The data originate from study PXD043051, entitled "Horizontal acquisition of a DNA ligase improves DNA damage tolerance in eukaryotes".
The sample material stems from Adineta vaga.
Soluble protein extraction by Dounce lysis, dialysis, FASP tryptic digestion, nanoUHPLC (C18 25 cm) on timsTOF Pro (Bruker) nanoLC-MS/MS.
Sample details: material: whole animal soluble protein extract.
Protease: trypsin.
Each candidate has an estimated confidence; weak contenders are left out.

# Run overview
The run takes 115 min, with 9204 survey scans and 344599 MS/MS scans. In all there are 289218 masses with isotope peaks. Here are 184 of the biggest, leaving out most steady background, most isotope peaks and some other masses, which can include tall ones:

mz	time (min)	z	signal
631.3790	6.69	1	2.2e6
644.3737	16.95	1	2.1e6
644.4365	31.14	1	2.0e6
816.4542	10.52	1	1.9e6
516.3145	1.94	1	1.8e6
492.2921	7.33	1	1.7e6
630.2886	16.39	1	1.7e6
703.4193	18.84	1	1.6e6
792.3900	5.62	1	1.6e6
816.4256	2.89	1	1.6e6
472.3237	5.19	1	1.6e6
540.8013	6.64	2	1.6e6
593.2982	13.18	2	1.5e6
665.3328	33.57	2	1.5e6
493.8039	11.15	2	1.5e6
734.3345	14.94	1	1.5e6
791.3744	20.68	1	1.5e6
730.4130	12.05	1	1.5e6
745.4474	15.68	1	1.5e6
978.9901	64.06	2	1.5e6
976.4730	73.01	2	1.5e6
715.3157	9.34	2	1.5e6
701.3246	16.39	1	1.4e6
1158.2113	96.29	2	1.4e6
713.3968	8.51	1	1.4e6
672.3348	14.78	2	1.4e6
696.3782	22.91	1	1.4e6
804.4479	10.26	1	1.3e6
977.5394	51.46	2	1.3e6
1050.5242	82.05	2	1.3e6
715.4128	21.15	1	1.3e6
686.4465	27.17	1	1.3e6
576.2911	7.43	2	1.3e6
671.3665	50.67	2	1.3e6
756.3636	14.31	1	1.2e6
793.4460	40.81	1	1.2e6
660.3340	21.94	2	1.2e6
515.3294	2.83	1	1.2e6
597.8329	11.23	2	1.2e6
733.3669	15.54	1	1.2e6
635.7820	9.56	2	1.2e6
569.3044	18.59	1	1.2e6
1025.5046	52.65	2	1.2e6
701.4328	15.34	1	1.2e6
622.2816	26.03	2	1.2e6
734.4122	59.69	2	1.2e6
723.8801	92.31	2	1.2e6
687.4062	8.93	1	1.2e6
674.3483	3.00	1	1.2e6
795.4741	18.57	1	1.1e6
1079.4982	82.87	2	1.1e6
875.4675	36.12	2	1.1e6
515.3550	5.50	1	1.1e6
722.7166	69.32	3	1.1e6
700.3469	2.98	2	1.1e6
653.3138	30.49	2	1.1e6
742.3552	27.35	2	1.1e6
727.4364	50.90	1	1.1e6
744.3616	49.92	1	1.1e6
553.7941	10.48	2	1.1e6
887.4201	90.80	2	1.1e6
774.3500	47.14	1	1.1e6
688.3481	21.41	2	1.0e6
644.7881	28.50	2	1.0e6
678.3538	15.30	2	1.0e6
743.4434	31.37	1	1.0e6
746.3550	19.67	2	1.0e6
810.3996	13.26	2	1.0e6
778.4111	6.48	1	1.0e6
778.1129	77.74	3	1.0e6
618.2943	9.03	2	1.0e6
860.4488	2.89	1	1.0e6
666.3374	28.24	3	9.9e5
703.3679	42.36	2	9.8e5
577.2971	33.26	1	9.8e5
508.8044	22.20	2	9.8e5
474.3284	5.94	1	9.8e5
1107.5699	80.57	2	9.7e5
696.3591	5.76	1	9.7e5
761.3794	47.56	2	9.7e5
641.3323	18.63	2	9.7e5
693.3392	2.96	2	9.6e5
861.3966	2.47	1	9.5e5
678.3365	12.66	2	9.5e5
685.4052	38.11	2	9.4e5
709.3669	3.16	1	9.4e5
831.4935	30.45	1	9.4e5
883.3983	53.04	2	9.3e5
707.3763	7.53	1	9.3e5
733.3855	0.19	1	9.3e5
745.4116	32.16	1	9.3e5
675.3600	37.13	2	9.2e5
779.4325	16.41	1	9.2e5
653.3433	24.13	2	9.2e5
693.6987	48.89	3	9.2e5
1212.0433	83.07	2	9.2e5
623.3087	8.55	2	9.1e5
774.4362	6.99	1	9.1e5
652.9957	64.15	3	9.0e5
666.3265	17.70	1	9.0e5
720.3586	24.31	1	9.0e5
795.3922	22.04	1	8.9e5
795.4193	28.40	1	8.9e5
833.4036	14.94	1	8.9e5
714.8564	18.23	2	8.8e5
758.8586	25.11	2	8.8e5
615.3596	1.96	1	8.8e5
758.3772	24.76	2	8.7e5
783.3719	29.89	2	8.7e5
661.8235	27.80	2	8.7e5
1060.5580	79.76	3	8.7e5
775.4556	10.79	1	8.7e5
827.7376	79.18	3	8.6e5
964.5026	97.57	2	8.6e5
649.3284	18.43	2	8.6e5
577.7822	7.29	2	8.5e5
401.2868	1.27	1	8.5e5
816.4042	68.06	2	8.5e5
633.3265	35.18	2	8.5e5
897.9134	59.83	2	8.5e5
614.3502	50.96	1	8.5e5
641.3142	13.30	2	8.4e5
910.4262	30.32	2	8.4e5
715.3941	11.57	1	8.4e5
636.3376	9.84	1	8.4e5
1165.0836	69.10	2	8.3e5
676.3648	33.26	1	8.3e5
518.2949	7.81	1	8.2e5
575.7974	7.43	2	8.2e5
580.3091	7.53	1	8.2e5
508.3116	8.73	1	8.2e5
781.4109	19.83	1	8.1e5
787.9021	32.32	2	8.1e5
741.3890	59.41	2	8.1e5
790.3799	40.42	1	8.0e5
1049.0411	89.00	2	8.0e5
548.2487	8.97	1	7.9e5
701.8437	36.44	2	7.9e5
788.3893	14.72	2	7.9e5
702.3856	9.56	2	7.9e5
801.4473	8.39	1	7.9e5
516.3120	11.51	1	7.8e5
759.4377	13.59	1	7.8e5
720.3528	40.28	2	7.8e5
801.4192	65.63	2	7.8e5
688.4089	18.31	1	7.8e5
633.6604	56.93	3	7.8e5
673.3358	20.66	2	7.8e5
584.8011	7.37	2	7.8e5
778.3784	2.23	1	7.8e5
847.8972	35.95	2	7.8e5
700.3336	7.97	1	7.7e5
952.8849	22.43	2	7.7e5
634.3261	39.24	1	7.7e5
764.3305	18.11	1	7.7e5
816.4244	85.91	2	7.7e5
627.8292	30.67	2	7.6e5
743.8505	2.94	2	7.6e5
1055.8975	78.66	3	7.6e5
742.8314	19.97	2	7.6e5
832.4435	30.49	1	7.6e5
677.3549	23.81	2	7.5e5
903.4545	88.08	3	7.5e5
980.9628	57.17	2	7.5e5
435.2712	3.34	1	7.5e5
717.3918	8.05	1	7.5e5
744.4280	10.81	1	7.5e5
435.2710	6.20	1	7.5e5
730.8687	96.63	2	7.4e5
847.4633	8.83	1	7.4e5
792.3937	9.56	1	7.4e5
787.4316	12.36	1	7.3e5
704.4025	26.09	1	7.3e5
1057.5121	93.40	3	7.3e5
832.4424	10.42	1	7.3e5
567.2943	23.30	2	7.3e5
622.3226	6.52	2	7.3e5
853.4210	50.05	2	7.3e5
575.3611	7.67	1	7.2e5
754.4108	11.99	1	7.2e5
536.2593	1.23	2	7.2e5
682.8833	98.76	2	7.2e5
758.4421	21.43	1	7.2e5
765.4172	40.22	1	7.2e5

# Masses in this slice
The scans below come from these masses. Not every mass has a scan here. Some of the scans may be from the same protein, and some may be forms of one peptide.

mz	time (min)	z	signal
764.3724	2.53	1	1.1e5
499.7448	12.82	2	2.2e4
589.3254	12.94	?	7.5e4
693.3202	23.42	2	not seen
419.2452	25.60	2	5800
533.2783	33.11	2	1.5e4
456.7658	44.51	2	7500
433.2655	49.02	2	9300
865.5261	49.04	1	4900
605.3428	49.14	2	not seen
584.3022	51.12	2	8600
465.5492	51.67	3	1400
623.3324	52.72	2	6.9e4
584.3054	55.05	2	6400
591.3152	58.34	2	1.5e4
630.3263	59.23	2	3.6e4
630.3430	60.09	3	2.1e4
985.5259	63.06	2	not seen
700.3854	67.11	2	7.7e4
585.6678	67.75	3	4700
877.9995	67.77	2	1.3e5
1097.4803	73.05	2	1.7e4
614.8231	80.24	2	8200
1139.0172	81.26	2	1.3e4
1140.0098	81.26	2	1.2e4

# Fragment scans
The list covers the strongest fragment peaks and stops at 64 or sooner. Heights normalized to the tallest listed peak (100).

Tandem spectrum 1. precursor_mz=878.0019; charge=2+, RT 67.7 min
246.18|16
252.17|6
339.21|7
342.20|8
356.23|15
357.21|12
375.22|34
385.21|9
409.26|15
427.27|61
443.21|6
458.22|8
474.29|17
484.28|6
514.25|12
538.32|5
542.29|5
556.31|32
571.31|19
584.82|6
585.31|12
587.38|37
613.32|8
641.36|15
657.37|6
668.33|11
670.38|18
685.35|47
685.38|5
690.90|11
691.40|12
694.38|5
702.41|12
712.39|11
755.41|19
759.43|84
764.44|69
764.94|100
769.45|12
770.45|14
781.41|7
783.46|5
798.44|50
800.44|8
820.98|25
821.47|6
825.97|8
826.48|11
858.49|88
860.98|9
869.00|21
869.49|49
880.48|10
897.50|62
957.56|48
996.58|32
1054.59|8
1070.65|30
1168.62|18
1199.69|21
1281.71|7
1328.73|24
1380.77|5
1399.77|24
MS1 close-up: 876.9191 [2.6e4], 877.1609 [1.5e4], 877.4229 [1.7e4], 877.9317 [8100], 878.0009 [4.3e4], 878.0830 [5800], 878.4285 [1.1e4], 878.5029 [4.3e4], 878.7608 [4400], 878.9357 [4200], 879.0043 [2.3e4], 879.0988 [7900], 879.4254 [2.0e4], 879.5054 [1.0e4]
Top hit: NLKAEELVVGDLVEVK
Est. probability: 99%
Source protein: Sodium/potassium-transporting ATPase subunit alpha (EDS130_LOCUS7009, A0A813VFH9, Adineta ricciae)
Fragment matches: 246.18: y2, 375.22: y3, 474.29: y4, 587.38: y5, 702.41: y6, 759.43: y7, 858.49: y8, 957.56: y9, 1070.65: y10, 1199.69: y11, 1328.73: y12, 1399.77: y13, 764.44: y14^2+, 820.98: y15^2+, 356.23: b3, 427.27: b4, 556.31: b5, 685.35: b6, 798.44: b7, 897.50: b8, 996.58: b9, 1168.62: b11, 584.82: b11^2+, 1281.71: b12, 641.36: b12^2+, 1380.77: b13, 690.90: b13^2+, 755.41: b14^2+, 357.21: y3-H2O, 685.38: y6-NH3, 339.21: b3-NH3, 409.26: b4-H2O, 668.33: b6-NH3, 781.41: b7-NH3, 880.48: b8-NH3, 770.45: a7, 869.00: precursor-H2O^2+, 869.49: precursor-NH3^2+, 342.20: internal ELV, 443.21: internal AEEL, 458.22: internal KAEE, 691.40: b13^2+ iso1, 764.94: y14^2+ iso1

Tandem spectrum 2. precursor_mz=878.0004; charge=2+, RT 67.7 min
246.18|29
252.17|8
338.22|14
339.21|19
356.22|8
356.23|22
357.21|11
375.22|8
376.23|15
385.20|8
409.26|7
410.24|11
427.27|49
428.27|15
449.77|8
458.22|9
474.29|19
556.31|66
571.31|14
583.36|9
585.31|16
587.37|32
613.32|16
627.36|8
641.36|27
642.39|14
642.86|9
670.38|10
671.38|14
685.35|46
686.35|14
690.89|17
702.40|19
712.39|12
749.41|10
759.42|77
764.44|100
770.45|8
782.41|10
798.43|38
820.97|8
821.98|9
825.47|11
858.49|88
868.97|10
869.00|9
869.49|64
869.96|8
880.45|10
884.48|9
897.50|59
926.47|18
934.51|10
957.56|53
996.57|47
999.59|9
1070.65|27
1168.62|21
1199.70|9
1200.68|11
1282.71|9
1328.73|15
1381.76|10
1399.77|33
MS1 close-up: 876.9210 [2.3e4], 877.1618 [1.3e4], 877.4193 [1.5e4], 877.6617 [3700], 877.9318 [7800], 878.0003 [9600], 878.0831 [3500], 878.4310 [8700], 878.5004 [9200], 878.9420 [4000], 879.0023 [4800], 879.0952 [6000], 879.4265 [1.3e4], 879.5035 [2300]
Same precursor as scan 1 and at about the same time. Shared peaks include scan 1's y7, y8, y9, y10, y12, y13, y14^2+ and y15^2+.
Top hit: NLKAEELVVGDLVEVK
Est. probability: 99%
Source protein: Sodium/potassium-transporting ATPase subunit alpha (EDS130_LOCUS7009, A0A813VFH9, Adineta ricciae)
Fragment matches: 246.18: y2, 375.22: y3, 474.29: y4, 587.37: y5, 702.40: y6, 759.42: y7, 858.49: y8, 957.56: y9, 1070.65: y10, 1328.73: y12, 1399.77: y13, 764.44: y14^2+, 820.97: y15^2+, 356.23: b3, 427.27: b4, 556.31: b5, 685.35: b6, 798.43: b7, 897.50: b8, 996.57: b9, 1168.62: b11, 641.36: b12^2+, 690.89: b13^2+, 357.21: y3-H2O, 1381.76: y13-H2O, 338.22: b3-H2O, 339.21: b3-NH3, 409.26: b4-H2O, 410.24: b4-NH3, 869.00: precursor-H2O^2+, 869.49: precursor-NH3^2+, 458.22: internal KAEE

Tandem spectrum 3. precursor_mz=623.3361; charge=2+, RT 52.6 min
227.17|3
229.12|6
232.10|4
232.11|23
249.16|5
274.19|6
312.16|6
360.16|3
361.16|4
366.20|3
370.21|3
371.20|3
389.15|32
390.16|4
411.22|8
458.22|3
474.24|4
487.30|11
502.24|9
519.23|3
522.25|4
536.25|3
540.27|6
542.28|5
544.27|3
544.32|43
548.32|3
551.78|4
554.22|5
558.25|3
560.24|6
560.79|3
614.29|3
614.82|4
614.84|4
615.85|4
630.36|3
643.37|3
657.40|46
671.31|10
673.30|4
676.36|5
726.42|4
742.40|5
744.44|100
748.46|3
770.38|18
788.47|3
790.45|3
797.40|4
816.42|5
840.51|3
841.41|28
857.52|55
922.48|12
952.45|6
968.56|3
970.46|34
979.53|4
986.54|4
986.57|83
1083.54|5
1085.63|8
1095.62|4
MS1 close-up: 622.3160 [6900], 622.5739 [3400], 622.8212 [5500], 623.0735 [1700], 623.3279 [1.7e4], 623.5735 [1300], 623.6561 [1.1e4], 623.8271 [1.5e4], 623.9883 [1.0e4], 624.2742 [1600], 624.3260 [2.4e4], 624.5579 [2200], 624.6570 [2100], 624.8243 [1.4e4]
Top hit: C[Carbamidomethyl]VELSIGNVVR
Est. probability: 99%
Source protein: a variant or close relative of Sodium/potassium-transporting ATPase subunit alpha (EDS130_LOCUS7009, A0A813VFH9, Adineta ricciae)
Fragment matches: 274.19: y2, 487.30: y4, 544.32: y5, 657.40: y6, 744.44: y7, 857.52: y8, 986.57: y9, 1085.63: y10, 389.15: b3, 502.24: b4, 726.42: y7-H2O, 968.56: y9-H2O, 232.11: a2, 361.16: a3, 614.82: precursor-NH3^2+, 229.12: internal VE, 370.21: internal GNVV

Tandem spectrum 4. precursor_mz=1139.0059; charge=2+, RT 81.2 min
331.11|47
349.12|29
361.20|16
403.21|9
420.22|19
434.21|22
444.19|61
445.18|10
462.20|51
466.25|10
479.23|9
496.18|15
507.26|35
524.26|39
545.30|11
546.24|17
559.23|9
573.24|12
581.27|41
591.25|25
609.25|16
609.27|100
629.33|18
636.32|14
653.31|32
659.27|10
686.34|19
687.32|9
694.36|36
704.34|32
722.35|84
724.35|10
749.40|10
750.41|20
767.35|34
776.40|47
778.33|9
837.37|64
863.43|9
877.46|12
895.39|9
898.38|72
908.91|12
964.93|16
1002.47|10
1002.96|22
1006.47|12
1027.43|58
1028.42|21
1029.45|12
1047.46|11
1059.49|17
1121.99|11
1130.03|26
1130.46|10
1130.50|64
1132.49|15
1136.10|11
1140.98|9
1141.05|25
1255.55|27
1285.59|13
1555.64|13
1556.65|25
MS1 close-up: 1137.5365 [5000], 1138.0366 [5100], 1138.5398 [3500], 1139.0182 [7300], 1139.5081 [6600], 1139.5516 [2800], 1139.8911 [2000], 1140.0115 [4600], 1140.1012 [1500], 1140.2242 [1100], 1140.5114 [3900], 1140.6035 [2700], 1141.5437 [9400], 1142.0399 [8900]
Top hit: unassigned

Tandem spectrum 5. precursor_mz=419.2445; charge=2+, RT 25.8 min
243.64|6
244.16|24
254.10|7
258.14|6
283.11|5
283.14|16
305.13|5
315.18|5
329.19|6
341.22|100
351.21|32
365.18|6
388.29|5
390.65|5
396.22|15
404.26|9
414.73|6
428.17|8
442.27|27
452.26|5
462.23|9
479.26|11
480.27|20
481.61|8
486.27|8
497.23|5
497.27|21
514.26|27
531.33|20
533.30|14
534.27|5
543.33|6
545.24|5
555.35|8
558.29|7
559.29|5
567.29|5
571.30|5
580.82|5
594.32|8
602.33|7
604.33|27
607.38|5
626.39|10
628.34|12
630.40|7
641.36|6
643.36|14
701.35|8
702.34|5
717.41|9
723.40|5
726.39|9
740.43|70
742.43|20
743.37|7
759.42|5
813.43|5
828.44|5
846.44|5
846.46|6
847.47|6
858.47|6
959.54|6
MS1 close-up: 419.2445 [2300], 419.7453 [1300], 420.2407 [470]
Top hit: PNALTPPK
Est. probability: 99%
Source protein: Sodium/potassium-transporting ATPase subunit alpha (EDS130_LOCUS7009, A0A813VFH9, Adineta ricciae)
Fragment matches: 244.16: y2, 341.22: y3, 442.27: y4, 555.35: y5, 626.39: y6, 740.43: y7, 283.14: b3, 396.22: b4, 497.27: b5, 594.32: b6, 723.40: y7-NH3, 479.26: b5-H2O

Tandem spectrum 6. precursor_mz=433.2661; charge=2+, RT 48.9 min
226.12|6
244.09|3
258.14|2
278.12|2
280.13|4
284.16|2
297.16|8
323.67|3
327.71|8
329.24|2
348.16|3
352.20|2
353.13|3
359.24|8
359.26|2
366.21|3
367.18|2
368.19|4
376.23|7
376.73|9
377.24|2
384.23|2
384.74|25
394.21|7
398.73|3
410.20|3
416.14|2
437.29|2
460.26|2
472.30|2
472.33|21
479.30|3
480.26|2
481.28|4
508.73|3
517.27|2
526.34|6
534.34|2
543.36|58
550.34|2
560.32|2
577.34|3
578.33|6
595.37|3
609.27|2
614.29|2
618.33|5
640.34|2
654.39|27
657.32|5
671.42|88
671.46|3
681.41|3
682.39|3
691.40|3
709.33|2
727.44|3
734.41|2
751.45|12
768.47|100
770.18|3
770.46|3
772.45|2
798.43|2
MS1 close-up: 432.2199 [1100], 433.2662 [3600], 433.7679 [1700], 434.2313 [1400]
Top hit: PPQALAIR
Est. probability: 99%
Source protein: Sodium/potassium-transporting ATPase subunit alpha (EDS130_LOCUS7009, A0A813VFH9, Adineta ricciae)
Fragment matches: 359.24: y3, 472.33: y4, 543.36: y5, 671.42: y6, 768.47: y7, 384.74: y7^2+, 394.21: b4, 578.33: b6, 654.39: y6-NH3, 751.45: y7-NH3, 376.23: y7-NH3^2+, 560.32: b6-H2O, 366.21: a4, 550.34: a6, 226.12: internal PQ, 297.16: internal PQA, 481.28: internal PQALA

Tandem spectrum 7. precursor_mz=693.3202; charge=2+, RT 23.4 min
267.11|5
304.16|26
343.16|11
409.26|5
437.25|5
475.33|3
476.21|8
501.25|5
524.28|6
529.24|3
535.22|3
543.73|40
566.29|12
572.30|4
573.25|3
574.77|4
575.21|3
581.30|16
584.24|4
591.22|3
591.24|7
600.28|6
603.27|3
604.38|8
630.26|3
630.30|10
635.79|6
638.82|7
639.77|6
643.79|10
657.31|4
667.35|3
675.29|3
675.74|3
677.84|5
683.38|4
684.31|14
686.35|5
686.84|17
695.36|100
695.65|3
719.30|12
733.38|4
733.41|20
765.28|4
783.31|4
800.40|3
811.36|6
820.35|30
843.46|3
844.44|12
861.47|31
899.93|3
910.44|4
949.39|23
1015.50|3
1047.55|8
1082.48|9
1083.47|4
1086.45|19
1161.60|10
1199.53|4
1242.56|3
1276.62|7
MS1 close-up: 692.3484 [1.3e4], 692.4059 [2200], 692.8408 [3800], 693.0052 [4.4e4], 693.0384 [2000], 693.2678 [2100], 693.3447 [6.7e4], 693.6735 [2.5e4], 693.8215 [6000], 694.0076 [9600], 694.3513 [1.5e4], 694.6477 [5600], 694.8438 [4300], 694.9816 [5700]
Top hit: VSIHETQDGDER
Est. probability: 50%
Runners-up: VSLHETQDGDER (50%)
The I/L forms fit the peaks equally well.
Source protein: a variant or close relative of Sodium/potassium-transporting ATPase subunit alpha (EDS130_LOCUS7009, A0A813VFH9, Adineta ricciae)
Fragment matches (first sequence): 304.16: y2, 476.21: y4, 591.24: y5, 719.30: y6, 820.35: y7, 949.39: y8, 1086.45: y9, 543.73: y9^2+, 1199.53: y10, 600.28: y10^2+, 643.79: y11^2+, 437.25: b4, 566.29: b5, 667.35: b6, 910.44: b8, 1082.48: b10, 535.22: y9-NH3^2+, 409.26: a4, 684.31: precursor-H2O^2+

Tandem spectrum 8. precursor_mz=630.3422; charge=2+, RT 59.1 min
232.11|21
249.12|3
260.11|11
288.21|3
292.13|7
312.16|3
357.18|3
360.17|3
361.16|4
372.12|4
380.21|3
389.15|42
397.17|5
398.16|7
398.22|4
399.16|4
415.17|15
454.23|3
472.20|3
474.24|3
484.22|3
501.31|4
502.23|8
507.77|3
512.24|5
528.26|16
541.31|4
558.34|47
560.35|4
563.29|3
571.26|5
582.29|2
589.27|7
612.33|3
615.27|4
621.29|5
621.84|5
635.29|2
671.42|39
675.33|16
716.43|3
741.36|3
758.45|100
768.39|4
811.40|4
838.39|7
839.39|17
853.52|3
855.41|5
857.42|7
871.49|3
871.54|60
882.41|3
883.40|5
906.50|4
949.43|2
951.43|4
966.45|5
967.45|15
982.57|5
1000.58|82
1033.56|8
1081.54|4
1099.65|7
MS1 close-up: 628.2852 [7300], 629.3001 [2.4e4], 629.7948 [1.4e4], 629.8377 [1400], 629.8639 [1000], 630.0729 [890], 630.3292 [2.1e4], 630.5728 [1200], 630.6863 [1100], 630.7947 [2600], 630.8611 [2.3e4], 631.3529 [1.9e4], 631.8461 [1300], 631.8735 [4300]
Compared with scan 3, the neutral mass is about 14.01 Da heavier. The peaks in common include that scan's b3 and b4. Shifted by that mass: scan 3's y4 to 501.31, y5 to 558.34, y6 to 671.42, y7 to 758.45, y8 to 871.54.
Top hit: C[Carbamidomethyl]VELSIGNVVR[Methyl]
Est. probability: 85%
Source protein: a variant or close relative of Sodium/potassium-transporting ATPase subunit alpha (EDS130_LOCUS7009, A0A813VFH9, Adineta ricciae)
Fragment matches: 288.21: y2, 501.31: y4, 558.34: y5, 671.42: y6, 758.45: y7, 871.54: y8, 1000.58: y9, 1099.65: y10, 260.11: b2, 389.15: b3, 502.23: b4, 589.27: b5, 541.31: y5-NH3, 853.52: y8-H2O, 982.57: y9-H2O, 484.22: b4-H2O, 571.26: b5-H2O, 741.36: b7-H2O, 855.41: b8-H2O, 232.11: a2, 361.16: a3, 474.24: a4, 621.84: precursor-NH3^2+

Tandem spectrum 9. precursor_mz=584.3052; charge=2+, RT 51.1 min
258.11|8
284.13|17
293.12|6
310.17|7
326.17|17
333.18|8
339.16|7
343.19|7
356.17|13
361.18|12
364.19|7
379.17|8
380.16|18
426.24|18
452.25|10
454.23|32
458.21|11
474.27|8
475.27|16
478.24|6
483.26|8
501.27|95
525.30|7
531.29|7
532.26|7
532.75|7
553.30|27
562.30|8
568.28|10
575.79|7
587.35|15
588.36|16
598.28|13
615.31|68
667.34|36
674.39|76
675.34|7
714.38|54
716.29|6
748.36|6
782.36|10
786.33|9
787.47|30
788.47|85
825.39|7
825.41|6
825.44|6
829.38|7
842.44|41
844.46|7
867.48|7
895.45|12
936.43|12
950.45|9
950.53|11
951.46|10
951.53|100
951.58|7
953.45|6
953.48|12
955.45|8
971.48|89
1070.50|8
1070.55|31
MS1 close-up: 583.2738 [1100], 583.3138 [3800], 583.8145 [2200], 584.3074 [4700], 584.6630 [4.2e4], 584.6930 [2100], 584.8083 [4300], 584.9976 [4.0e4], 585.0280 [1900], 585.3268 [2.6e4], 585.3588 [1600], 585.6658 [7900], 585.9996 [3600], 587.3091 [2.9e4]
Top hit: PVEQVNPADAK
Est. probability: 99%
Source protein: a variant or close relative of Sodium/potassium-transporting ATPase subunit alpha (EDS130_LOCUS7009, A0A813VFH9, Adineta ricciae)
Fragment matches: 333.18: y3, 501.27: y5, 615.31: y6, 714.38: y7, 842.44: y8, 971.48: y9, 1070.55: y10, 326.17: b3, 454.23: b4, 553.30: b5, 667.34: b6, 950.45: b9, 483.26: y5-H2O, 598.28: y6-NH3, 825.41: y8-NH3, 953.48: y9-H2O, 426.24: a4, 525.30: a5, 575.79: precursor-NH3^2+, 258.11: internal EQ, 284.13: internal PAD, 951.46: b9 iso1

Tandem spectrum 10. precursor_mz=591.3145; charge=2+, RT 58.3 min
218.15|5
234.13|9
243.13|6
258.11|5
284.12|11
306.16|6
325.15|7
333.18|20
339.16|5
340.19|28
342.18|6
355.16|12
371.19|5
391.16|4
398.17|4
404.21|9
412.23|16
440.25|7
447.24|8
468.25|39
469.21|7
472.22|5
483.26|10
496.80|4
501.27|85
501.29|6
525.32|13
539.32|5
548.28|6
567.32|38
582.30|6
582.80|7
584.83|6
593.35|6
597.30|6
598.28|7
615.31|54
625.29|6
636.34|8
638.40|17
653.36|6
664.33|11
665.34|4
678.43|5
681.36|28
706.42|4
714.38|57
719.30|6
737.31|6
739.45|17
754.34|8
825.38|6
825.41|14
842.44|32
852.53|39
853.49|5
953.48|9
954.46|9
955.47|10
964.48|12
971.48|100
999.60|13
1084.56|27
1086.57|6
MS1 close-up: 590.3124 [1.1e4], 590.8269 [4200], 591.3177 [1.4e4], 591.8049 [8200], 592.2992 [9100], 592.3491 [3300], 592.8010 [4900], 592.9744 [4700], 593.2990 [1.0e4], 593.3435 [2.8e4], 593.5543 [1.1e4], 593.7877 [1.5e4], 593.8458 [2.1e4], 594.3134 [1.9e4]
Top hit: PIEQVNPADAK
Est. probability: 99%
Source protein: a variant or close relative of Sodium/potassium-transporting ATPase subunit alpha (EDS130_LOCUS7009, A0A813VFH9, Adineta ricciae)
Fragment matches: 218.15: y2, 333.18: y3, 404.21: y4, 501.27: y5, 615.31: y6, 714.38: y7, 842.44: y8, 971.48: y9, 1084.56: y10, 340.19: b3, 468.25: b4, 567.32: b5, 681.36: b6, 964.48: b9, 483.26: y5-H2O, 597.30: y6-H2O, 598.28: y6-NH3, 825.41: y8-NH3, 953.48: y9-H2O, 954.46: y9-NH3, 664.33: b6-NH3, 440.25: a4, 653.36: a6, 582.80: precursor-NH3^2+, 258.11: internal EQ, 284.12: internal PAD, 355.16: internal PADA, 371.19: internal IEQ, 398.17: internal NPAD, 955.47: y9-NH3 iso1

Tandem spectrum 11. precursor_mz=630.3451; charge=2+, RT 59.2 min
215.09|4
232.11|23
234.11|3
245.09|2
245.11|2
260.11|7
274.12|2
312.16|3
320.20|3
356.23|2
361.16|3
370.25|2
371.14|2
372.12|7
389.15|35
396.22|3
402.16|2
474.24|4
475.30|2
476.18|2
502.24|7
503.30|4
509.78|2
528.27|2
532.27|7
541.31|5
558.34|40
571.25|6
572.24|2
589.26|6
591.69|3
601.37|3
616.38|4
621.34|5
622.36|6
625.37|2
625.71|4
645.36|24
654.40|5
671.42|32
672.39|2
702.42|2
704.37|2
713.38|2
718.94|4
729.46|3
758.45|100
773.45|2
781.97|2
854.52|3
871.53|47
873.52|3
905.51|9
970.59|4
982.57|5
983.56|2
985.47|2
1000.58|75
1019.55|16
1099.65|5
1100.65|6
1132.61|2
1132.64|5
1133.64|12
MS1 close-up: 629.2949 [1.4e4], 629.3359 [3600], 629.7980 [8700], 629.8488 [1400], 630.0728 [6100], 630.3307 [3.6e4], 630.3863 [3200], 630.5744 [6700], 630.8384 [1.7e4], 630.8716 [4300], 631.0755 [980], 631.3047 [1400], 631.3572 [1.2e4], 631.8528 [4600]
The same precursor as scan 8 and at about the same time. Recurring here: that scan's b4, b5, y5, y6, y7, y8, y9 and y10.
Top hit: C[Carbamidomethyl]VELSIGNVVR[Methyl]
Est. probability: 80%
Source protein: a variant or close relative of Sodium/potassium-transporting ATPase subunit alpha (EDS130_LOCUS7009, A0A813VFH9, Adineta ricciae), if the peptide is right
Fragment matches: 558.34: y5, 671.42: y6, 758.45: y7, 871.53: y8, 1000.58: y9, 1099.65: y10, 260.11: b2, 389.15: b3, 502.24: b4, 589.26: b5, 541.31: y5-NH3, 854.52: y8-NH3, 982.57: y9-H2O, 983.56: y9-NH3, 371.14: b3-H2O, 571.25: b5-H2O, 232.11: a2, 621.34: precursor-H2O^2+, 1100.65: y10 iso1

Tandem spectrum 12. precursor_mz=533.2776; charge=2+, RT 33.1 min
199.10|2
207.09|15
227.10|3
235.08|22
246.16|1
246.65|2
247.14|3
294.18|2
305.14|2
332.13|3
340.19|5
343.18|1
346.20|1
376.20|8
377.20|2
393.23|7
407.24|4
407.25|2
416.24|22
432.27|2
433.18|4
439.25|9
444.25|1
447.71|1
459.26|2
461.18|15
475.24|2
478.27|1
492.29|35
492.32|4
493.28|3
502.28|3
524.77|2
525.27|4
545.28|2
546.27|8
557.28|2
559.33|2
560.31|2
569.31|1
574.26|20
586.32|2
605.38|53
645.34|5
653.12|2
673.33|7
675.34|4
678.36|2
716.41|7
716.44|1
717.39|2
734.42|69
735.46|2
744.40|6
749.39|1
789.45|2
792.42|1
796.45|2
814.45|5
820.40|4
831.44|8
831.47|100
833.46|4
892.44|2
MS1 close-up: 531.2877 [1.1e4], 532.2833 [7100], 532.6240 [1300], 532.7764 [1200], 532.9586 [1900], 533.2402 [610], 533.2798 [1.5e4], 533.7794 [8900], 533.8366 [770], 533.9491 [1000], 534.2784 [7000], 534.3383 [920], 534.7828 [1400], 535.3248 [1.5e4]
Top hit: D[Dehydrated]HPEIVFAR
Est. probability: 90%
Source protein: a variant or close relative of Sodium/potassium-transporting ATPase subunit alpha (EDS130_LOCUS7009, A0A813VFH9, Adineta ricciae)
Fragment matches: 246.16: y2, 393.23: y3, 492.29: y4, 246.65: y4^2+, 605.38: y5, 734.42: y6, 831.47: y7, 416.24: y7^2+, 235.08: b2, 332.13: b3, 461.18: b4, 574.26: b5, 673.33: b6, 820.40: b7, 376.20: y3-NH3, 716.41: y6-H2O, 717.39: y6-NH3, 814.45: y7-NH3, 407.24: y7-H2O^2+, 207.09: a2, 433.18: a4, 546.27: a5, 645.34: a6, 524.77: precursor-NH3^2+, 227.10: internal PE, 247.14: internal VF, 340.19: internal PEI, 439.25: internal PEIV, 586.32: internal PEIVF

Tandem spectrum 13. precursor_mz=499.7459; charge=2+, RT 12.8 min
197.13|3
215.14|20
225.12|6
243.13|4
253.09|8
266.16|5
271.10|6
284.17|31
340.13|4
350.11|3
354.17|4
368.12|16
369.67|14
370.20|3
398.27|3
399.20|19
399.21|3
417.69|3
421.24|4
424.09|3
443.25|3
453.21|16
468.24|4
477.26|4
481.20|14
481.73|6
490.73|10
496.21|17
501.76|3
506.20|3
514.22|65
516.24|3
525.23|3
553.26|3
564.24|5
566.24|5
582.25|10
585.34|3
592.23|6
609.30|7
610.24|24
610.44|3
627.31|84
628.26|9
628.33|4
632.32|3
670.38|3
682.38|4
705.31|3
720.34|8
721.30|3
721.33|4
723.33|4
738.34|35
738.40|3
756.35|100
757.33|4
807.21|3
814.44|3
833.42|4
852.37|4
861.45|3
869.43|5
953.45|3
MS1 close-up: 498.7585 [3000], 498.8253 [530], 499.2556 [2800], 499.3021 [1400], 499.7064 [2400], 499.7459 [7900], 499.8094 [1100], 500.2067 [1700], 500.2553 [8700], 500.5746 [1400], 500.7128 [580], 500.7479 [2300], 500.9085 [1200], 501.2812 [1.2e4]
Top hit: ELEIDDHK
Est. probability: 99%
Source protein: Sodium/potassium-transporting ATPase subunit alpha (EDS130_LOCUS7009, A0A813VFH9, Adineta ricciae)
Fragment matches: 284.17: y2, 399.20: y3, 514.22: y4, 627.31: y5, 756.35: y6, 869.43: y7, 243.13: b2, 852.37: b7, 266.16: y2-H2O, 496.21: y4-H2O, 609.30: y5-H2O, 738.34: y6-H2O, 369.67: y6-H2O^2+, 225.12: b2-H2O, 354.17: b3-H2O, 417.69: b7-H2O^2+, 215.14: a2, 490.73: precursor-H2O^2+, 253.09: internal DH, 368.12: internal DDH, 481.20: internal IDDH

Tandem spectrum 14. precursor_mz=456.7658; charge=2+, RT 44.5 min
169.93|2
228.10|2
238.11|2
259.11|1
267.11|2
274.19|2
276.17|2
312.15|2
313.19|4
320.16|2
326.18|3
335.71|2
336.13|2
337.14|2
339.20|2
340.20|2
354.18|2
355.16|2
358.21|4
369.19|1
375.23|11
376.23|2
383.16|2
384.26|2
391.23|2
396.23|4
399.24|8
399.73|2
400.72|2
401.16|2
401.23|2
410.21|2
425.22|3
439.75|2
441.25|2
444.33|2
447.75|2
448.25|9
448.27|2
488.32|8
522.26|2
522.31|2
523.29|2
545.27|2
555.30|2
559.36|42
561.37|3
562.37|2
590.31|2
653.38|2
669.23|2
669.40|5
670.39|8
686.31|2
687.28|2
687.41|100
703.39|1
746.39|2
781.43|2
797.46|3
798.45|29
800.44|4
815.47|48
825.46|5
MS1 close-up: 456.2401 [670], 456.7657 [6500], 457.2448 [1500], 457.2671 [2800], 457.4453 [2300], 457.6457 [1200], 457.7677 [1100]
Top hit: PQQAIVTR
Est. probability: 99%
Source protein: a variant or close relative of Sodium/potassium-transporting ATPase subunit alpha (EDS130_LOCUS7009, A0A813VFH9, Adineta ricciae)
Fragment matches: 276.17: y2, 375.23: y3, 488.32: y4, 559.36: y5, 687.41: y6, 815.47: y7, 354.18: b3, 425.22: b4, 358.21: y3-NH3, 669.40: y6-H2O, 670.39: y6-NH3, 797.46: y7-H2O, 798.45: y7-NH3, 399.24: y7-H2O^2+, 399.73: y7-NH3^2+, 326.18: a3, 448.25: precursor-NH3^2+, 313.19: internal QAI, 441.25: internal QQAI

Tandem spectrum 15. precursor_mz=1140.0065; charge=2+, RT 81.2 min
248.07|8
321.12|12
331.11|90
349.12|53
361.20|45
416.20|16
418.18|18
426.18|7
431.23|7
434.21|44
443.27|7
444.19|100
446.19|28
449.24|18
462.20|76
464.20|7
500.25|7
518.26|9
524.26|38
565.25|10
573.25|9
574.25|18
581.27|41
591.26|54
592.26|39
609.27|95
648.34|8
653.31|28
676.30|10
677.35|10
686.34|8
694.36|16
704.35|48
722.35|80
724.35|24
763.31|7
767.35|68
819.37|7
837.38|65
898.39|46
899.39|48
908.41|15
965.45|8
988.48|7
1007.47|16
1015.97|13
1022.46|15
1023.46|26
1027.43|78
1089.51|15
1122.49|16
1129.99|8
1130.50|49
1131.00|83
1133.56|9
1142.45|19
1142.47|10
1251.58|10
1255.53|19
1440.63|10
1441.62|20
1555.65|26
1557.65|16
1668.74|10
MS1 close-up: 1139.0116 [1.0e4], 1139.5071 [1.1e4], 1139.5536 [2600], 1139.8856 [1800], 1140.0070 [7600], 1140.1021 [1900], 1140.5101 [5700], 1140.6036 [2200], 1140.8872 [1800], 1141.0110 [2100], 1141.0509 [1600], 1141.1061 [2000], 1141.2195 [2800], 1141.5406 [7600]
Top hit: C[Carbamidomethyl]STIFIDGQDIEM[Oxidation]NDYWR
Est. probability: 90%
Source protein: a variant or close relative of Sodium/potassium-transporting ATPase subunit alpha (EDS130_LOCUS7009, A0A813VFH9, Adineta ricciae)
Fragment matches: 361.20: y2, 524.26: y3, 1557.65: y12, 248.07: b2, 349.12: b3, 462.20: b4, 609.27: b5, 722.35: b6, 837.38: b7, 1022.46: b9, 1007.47: y16-H2O^2+, 331.11: b3-H2O, 444.19: b4-H2O, 591.26: b5-H2O, 704.35: b6-H2O, 819.37: b7-H2O, 321.12: a3, 434.21: a4, 581.27: a5, 694.36: a6, 1131.00: precursor-H2O^2+, 449.24: internal STIF

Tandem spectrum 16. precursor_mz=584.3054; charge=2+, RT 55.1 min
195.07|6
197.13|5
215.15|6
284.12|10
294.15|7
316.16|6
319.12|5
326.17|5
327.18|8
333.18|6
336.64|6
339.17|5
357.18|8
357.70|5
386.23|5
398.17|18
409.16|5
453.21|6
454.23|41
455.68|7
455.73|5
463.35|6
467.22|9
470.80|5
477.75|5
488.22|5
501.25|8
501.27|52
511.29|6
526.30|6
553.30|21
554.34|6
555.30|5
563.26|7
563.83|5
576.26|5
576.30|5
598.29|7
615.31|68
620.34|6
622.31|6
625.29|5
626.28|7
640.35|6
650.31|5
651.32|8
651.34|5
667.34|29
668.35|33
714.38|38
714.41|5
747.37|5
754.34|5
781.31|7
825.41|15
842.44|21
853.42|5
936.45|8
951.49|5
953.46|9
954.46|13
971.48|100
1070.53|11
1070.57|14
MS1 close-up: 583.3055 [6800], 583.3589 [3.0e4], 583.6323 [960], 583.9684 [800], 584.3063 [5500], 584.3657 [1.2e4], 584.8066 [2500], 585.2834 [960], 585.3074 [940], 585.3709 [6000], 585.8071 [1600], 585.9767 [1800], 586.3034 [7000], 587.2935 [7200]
The same precursor as scan 9, but 4 min later. Recurring here: that scan's b6, y3, y5, y6, y7, y8, y9 and y10.
Top hit: PVEQVNPADAK
Est. probability: 99%
Source protein: a variant or close relative of Sodium/potassium-transporting ATPase subunit alpha (EDS130_LOCUS7009, A0A813VFH9, Adineta ricciae)
Fragment matches: 333.18: y3, 501.27: y5, 615.31: y6, 714.38: y7, 357.70: y7^2+, 842.44: y8, 971.48: y9, 1070.53: y10, 197.13: b2, 326.17: b3, 454.23: b4, 553.30: b5, 667.34: b6, 598.29: y6-NH3, 825.41: y8-NH3, 953.46: y9-H2O, 954.46: y9-NH3, 650.31: b6-NH3, 747.37: b7-NH3, 284.12: internal PAD, 398.17: internal NPAD

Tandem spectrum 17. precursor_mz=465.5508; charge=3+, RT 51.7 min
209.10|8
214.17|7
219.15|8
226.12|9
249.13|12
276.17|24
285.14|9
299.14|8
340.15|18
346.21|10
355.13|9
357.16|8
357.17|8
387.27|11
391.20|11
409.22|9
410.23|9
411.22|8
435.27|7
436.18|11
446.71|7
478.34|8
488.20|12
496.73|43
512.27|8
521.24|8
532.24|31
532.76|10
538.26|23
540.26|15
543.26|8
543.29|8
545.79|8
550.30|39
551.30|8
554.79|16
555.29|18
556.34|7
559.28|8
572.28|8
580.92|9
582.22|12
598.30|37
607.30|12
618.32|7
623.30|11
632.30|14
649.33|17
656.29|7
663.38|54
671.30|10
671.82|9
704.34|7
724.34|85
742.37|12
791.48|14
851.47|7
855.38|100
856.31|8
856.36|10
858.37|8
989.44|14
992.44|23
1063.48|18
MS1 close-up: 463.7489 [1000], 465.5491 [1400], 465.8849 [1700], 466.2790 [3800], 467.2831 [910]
Top hit: MTVAHMWFDTR
Est. probability: 99%
Source protein: a variant or close relative of Sodium/potassium-transporting ATPase subunit alpha (EDS130_LOCUS7009, A0A813VFH9, Adineta ricciae)
Fragment matches: 276.17: y2, 538.26: y4, 724.34: y5, 855.38: y6, 992.44: y7, 496.73: y7^2+, 1063.48: y8, 532.24: y8^2+, 632.30: y10^2+, 540.26: b5, 671.30: b6, 521.24: y4-NH3, 623.30: y10-H2O^2+, 512.27: a5, 209.10: internal AH, 340.15: internal AHM, 409.22: internal TVAH

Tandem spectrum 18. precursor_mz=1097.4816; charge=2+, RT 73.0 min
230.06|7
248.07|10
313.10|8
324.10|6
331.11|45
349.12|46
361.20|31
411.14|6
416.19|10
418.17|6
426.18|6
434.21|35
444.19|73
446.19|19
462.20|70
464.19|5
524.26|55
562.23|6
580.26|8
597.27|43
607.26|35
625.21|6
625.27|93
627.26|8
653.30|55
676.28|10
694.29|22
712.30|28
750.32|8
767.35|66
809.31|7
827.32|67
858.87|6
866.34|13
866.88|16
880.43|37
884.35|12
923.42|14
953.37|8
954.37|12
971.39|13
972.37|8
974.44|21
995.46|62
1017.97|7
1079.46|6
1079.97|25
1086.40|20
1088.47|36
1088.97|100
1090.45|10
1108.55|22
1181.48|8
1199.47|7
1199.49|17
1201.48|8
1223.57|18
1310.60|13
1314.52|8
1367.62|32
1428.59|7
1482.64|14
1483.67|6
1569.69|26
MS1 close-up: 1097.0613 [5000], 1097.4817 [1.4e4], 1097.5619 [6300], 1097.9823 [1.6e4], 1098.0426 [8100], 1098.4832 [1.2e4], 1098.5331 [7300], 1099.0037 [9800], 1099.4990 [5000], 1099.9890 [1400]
Top hit: unknown

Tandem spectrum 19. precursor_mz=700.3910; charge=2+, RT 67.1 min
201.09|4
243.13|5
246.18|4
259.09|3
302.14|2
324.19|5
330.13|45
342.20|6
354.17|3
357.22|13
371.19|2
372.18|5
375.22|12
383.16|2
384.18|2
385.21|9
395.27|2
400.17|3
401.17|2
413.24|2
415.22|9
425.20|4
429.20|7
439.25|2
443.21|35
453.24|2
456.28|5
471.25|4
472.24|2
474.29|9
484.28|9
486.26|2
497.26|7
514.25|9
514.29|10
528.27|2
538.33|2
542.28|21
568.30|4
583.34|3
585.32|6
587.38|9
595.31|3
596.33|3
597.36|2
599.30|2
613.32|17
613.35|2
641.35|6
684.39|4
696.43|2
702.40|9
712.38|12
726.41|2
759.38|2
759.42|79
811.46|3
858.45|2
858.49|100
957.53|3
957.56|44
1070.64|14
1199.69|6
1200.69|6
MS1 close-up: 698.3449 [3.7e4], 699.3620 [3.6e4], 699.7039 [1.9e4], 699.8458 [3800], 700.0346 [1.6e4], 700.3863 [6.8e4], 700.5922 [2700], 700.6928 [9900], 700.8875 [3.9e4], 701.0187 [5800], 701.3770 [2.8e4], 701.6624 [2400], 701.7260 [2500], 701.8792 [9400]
Compared with scan 2, the neutral mass is about 355.22 Da lighter. Shared peaks include that scan's y3, y4, y5, y6, y7, y8, y9 and y10. Moved by the same mass: scan 2's b5 to 201.09 (b2 here), b6 to 330.13 (b3 here), b7 to 443.21 (b4 here), b8 to 542.28 (b5 here), b9 to 641.35 (b6 here).
Top hit: AEELVVGDLVEVK
Est. probability: 99%
Source protein: Sodium/potassium-transporting ATPase subunit alpha (EDS130_LOCUS7009, A0A813VFH9, Adineta ricciae)
Fragment matches: 246.18: y2, 375.22: y3, 474.29: y4, 587.38: y5, 702.40: y6, 759.42: y7, 858.49: y8, 957.56: y9, 1070.64: y10, 1199.69: y11, 201.09: b2, 330.13: b3, 443.21: b4, 542.28: b5, 641.35: b6, 357.22: y3-H2O, 456.28: y4-H2O, 684.39: y6-H2O, 425.20: b4-H2O, 302.14: a3, 415.22: a4, 514.29: a5, 613.35: a6, 243.13: internal EL, 259.09: internal EE, 324.19: internal ELV-H2O, 342.20: internal ELV, 354.17: internal EEL-H2O, 371.19: internal VVGD, 372.18: internal EEL, 385.21: internal VGDL, 471.25: internal EELV, 1200.69: y11 iso1

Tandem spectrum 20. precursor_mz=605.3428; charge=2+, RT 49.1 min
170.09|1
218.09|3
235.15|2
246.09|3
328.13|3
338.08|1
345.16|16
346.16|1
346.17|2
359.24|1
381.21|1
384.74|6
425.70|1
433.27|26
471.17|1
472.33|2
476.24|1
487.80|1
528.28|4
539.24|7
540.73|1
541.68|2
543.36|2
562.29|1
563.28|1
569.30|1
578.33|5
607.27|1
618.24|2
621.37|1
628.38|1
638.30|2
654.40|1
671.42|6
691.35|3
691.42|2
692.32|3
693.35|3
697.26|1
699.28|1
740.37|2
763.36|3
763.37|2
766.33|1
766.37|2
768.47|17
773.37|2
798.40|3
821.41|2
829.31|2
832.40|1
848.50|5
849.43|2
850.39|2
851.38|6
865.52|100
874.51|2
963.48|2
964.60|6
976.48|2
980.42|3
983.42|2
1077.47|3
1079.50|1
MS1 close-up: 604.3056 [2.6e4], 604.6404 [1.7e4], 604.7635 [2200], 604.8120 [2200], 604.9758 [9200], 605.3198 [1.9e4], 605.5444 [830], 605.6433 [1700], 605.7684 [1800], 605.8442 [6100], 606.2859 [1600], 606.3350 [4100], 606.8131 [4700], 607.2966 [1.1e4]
Relative to scan 6, the neutral mass is about 344.15 Da heavier. The peaks in common include scan 6's y3, y5, y6, y7 and y7^2+.
Top hit: NMVPPQALAIR
Est. probability: 99%
Source protein: Sodium/potassium-transporting ATPase subunit alpha (EDS130_LOCUS7009, A0A813VFH9, Adineta ricciae)
Fragment matches: 359.24: y3, 543.36: y5, 671.42: y6, 768.47: y7, 384.74: y7^2+, 865.52: y8, 433.27: y8^2+, 964.60: y9, 246.09: b2, 345.16: b3, 654.40: y6-NH3, 848.50: y8-NH3, 328.13: b3-NH3, 578.33: internal PPQALA
Apparently also in the isolation window: MPEC[Carbamidomethyl]YFFSK, charge 2, m/z 604.76; its peaks: 381.21: y3, 528.28: y4, 691.35: y5, 851.38: y6, 980.42: y7, 1077.47: y8

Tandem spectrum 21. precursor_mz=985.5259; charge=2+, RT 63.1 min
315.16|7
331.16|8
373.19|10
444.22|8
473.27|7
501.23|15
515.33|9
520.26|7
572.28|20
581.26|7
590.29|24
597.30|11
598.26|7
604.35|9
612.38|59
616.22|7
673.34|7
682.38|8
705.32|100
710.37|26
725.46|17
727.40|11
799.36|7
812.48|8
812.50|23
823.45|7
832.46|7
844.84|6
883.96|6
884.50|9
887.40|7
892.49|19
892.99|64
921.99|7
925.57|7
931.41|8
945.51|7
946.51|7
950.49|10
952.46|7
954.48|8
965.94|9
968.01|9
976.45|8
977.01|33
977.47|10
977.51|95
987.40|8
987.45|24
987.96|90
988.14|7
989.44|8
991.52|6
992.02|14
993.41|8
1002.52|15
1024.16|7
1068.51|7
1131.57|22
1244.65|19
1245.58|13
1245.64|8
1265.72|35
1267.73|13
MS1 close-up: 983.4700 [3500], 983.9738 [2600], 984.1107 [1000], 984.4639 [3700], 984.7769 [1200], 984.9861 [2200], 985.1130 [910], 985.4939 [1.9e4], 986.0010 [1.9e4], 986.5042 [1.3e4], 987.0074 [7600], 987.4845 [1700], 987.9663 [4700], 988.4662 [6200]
Top hit: ADFKQDPENLSLPVLQR
Est. probability: 99%
Source protein: a variant or close relative of Sodium/potassium-transporting ATPase subunit alpha (EDS130_LOCUS7009, A0A813VFH9, Adineta ricciae)
Fragment matches: 515.33: y4, 612.38: y5, 725.46: y6, 812.50: y7, 925.57: y8, 1265.72: y11, 892.49: y15^2+, 590.29: b5, 705.32: b6, 931.41: b8, 1245.58: b11, 883.96: y15-NH3^2+, 444.22: b4-H2O, 572.28: b5-H2O, 977.01: precursor-NH3^2+, 315.16: internal NLS
Apparently also in the isolation window: QKDELILEGNDIELVSR, charge 2, m/z 986.02; its peaks: 501.23: b4, 727.40: b6, 1002.52: y9, 1131.57: y10, 1244.65: y11

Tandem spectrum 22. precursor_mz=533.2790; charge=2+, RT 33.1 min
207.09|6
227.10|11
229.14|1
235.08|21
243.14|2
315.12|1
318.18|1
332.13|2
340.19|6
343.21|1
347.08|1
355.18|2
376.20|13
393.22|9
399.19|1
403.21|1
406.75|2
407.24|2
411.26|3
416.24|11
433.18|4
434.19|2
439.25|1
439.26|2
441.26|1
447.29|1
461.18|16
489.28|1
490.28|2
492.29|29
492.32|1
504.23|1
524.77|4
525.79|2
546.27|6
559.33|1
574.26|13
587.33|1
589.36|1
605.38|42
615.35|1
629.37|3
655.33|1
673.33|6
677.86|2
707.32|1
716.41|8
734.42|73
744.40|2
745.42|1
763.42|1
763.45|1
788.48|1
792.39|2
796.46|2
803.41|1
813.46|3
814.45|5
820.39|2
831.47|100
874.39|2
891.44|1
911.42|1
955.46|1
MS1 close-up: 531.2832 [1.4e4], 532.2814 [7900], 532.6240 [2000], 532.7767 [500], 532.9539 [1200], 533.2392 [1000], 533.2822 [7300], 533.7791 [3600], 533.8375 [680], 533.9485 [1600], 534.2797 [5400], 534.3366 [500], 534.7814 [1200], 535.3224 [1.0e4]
Top hit: N[Ammonia-loss]HPEIVFAR
Est. probability: 75%
Source protein: a variant or close relative of Sodium/potassium-transporting ATPase subunit alpha (EDS130_LOCUS7009, A0A813VFH9, Adineta ricciae), if the peptide is right
Fragment matches: 393.22: y3, 492.29: y4, 605.38: y5, 734.42: y6, 831.47: y7, 416.24: y7^2+, 235.08: b2, 332.13: b3, 461.18: b4, 574.26: b5, 673.33: b6, 820.39: b7, 891.44: b8, 376.20: y3-NH3, 716.41: y6-H2O, 813.46: y7-H2O, 814.45: y7-NH3, 407.24: y7-H2O^2+, 655.33: b6-H2O, 207.09: a2, 433.18: a4, 546.27: a5, 227.10: internal PE, 243.14: internal EI, 340.19: internal PEI

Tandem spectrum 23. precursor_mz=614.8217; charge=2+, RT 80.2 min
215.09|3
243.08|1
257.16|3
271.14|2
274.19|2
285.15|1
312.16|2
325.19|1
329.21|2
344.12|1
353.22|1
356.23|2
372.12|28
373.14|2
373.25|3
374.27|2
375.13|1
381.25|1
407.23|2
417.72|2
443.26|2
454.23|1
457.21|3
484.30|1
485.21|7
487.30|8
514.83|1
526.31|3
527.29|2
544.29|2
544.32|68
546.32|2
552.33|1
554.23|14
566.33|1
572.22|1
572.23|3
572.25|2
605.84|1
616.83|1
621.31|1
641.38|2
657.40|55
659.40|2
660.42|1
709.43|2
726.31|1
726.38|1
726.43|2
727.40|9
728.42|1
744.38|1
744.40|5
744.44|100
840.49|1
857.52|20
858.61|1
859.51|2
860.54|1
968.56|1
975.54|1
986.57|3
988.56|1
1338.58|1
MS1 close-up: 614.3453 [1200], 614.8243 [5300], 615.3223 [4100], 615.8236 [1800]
Relative to scan 3, the neutral mass is about 17.03 Da lighter. The peaks in common include scan 3's y2, y4, y5, y6, y7, y8 and y9. Shifted by that mass: scan 3's b3 to 372.12, b4 to 485.21.
Top hit: C[Pyro-carbamidomethyl]VELSIGNVVR
Est. probability: 75%
Source protein: a variant or close relative of Sodium/potassium-transporting ATPase subunit alpha (EDS130_LOCUS7009, A0A813VFH9, Adineta ricciae), if the peptide is right
Fragment matches: 274.19: y2, 373.25: y3, 487.30: y4, 544.32: y5, 657.40: y6, 744.44: y7, 857.52: y8, 986.57: y9, 243.08: b2, 372.12: b3, 485.21: b4, 572.23: b5, 257.16: y2-NH3, 356.23: y3-NH3, 527.29: y5-NH3, 726.43: y7-H2O, 727.40: y7-NH3, 840.49: y8-NH3, 968.56: y9-H2O, 554.23: b5-H2O, 215.09: a2, 344.12: a3, 457.21: a4, 271.14: internal GNV

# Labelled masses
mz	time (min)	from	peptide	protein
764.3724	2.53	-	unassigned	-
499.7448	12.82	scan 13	ELEIDDHK	Sodium/potassium-transporting ATPase subunit alpha (A0A813VFH9)
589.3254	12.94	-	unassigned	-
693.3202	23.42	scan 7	VSIHETQDGDER (I or L uncertain)	a variant or close relative of Sodium/potassium-transporting ATPase subunit alpha (A0A813VFH9)
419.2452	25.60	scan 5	PNALTPPK	Sodium/potassium-transporting ATPase subunit alpha (A0A813VFH9)
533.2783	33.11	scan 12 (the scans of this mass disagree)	D[Dehydrated]HPEIVFAR	a variant or close relative of Sodium/potassium-transporting ATPase subunit alpha (A0A813VFH9)
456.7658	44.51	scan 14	PQQAIVTR	a variant or close relative of Sodium/potassium-transporting ATPase subunit alpha (A0A813VFH9)
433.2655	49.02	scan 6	PPQALAIR	Sodium/potassium-transporting ATPase subunit alpha (A0A813VFH9)
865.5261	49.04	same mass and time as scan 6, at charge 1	PPQALAIR	Sodium/potassium-transporting ATPase subunit alpha (A0A813VFH9)
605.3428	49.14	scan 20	NMVPPQALAIR	Sodium/potassium-transporting ATPase subunit alpha (A0A813VFH9)
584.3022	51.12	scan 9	PVEQVNPADAK	a variant or close relative of Sodium/potassium-transporting ATPase subunit alpha (A0A813VFH9)
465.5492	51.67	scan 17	MTVAHMWFDTR	a variant or close relative of Sodium/potassium-transporting ATPase subunit alpha (A0A813VFH9)
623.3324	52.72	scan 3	C[Carbamidomethyl]VELSIGNVVR	a variant or close relative of Sodium/potassium-transporting ATPase subunit alpha (A0A813VFH9)
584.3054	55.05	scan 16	PVEQVNPADAK	a variant or close relative of Sodium/potassium-transporting ATPase subunit alpha (A0A813VFH9)
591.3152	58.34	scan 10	PIEQVNPADAK	a variant or close relative of Sodium/potassium-transporting ATPase subunit alpha (A0A813VFH9)
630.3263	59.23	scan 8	C[Carbamidomethyl]VELSIGNVVR[Methyl]	a variant or close relative of Sodium/potassium-transporting ATPase subunit alpha (A0A813VFH9)
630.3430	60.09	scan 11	C[Carbamidomethyl]VELSIGNVVR[Methyl] (uncertain)	a variant or close relative of Sodium/potassium-transporting ATPase subunit alpha (A0A813VFH9), if the peptide is right
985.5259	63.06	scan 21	ADFKQDPENLSLPVLQR	a variant or close relative of Sodium/potassium-transporting ATPase subunit alpha (A0A813VFH9)
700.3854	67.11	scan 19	AEELVVGDLVEVK	Sodium/potassium-transporting ATPase subunit alpha (A0A813VFH9)
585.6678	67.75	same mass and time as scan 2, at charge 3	NLKAEELVVGDLVEVK	Sodium/potassium-transporting ATPase subunit alpha (A0A813VFH9)
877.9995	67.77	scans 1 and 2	NLKAEELVVGDLVEVK	Sodium/potassium-transporting ATPase subunit alpha (A0A813VFH9)
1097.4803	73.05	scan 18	unassigned	-
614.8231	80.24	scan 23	C[Pyro-carbamidomethyl]VELSIGNVVR (uncertain)	a variant or close relative of Sodium/potassium-transporting ATPase subunit alpha (A0A813VFH9), if the peptide is right
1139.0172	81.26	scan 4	unassigned	-
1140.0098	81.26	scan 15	C[Carbamidomethyl]STIFIDGQDIEM[Oxidation]NDYWR	a variant or close relative of Sodium/potassium-transporting ATPase subunit alpha (A0A813VFH9)

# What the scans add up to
- Scans 1, 2, 3, 5, 6, 7, 8, 9, 10, 12, 13, 14, 15, 16, 17, 19, 20 and 21: 15 peptides of Sodium/potassium-transporting ATPase subunit alpha (EDS130_LOCUS7009, A0A813VFH9, Adineta ricciae) or of its close relatives. Scans 11, 22 and 23 may belong here too.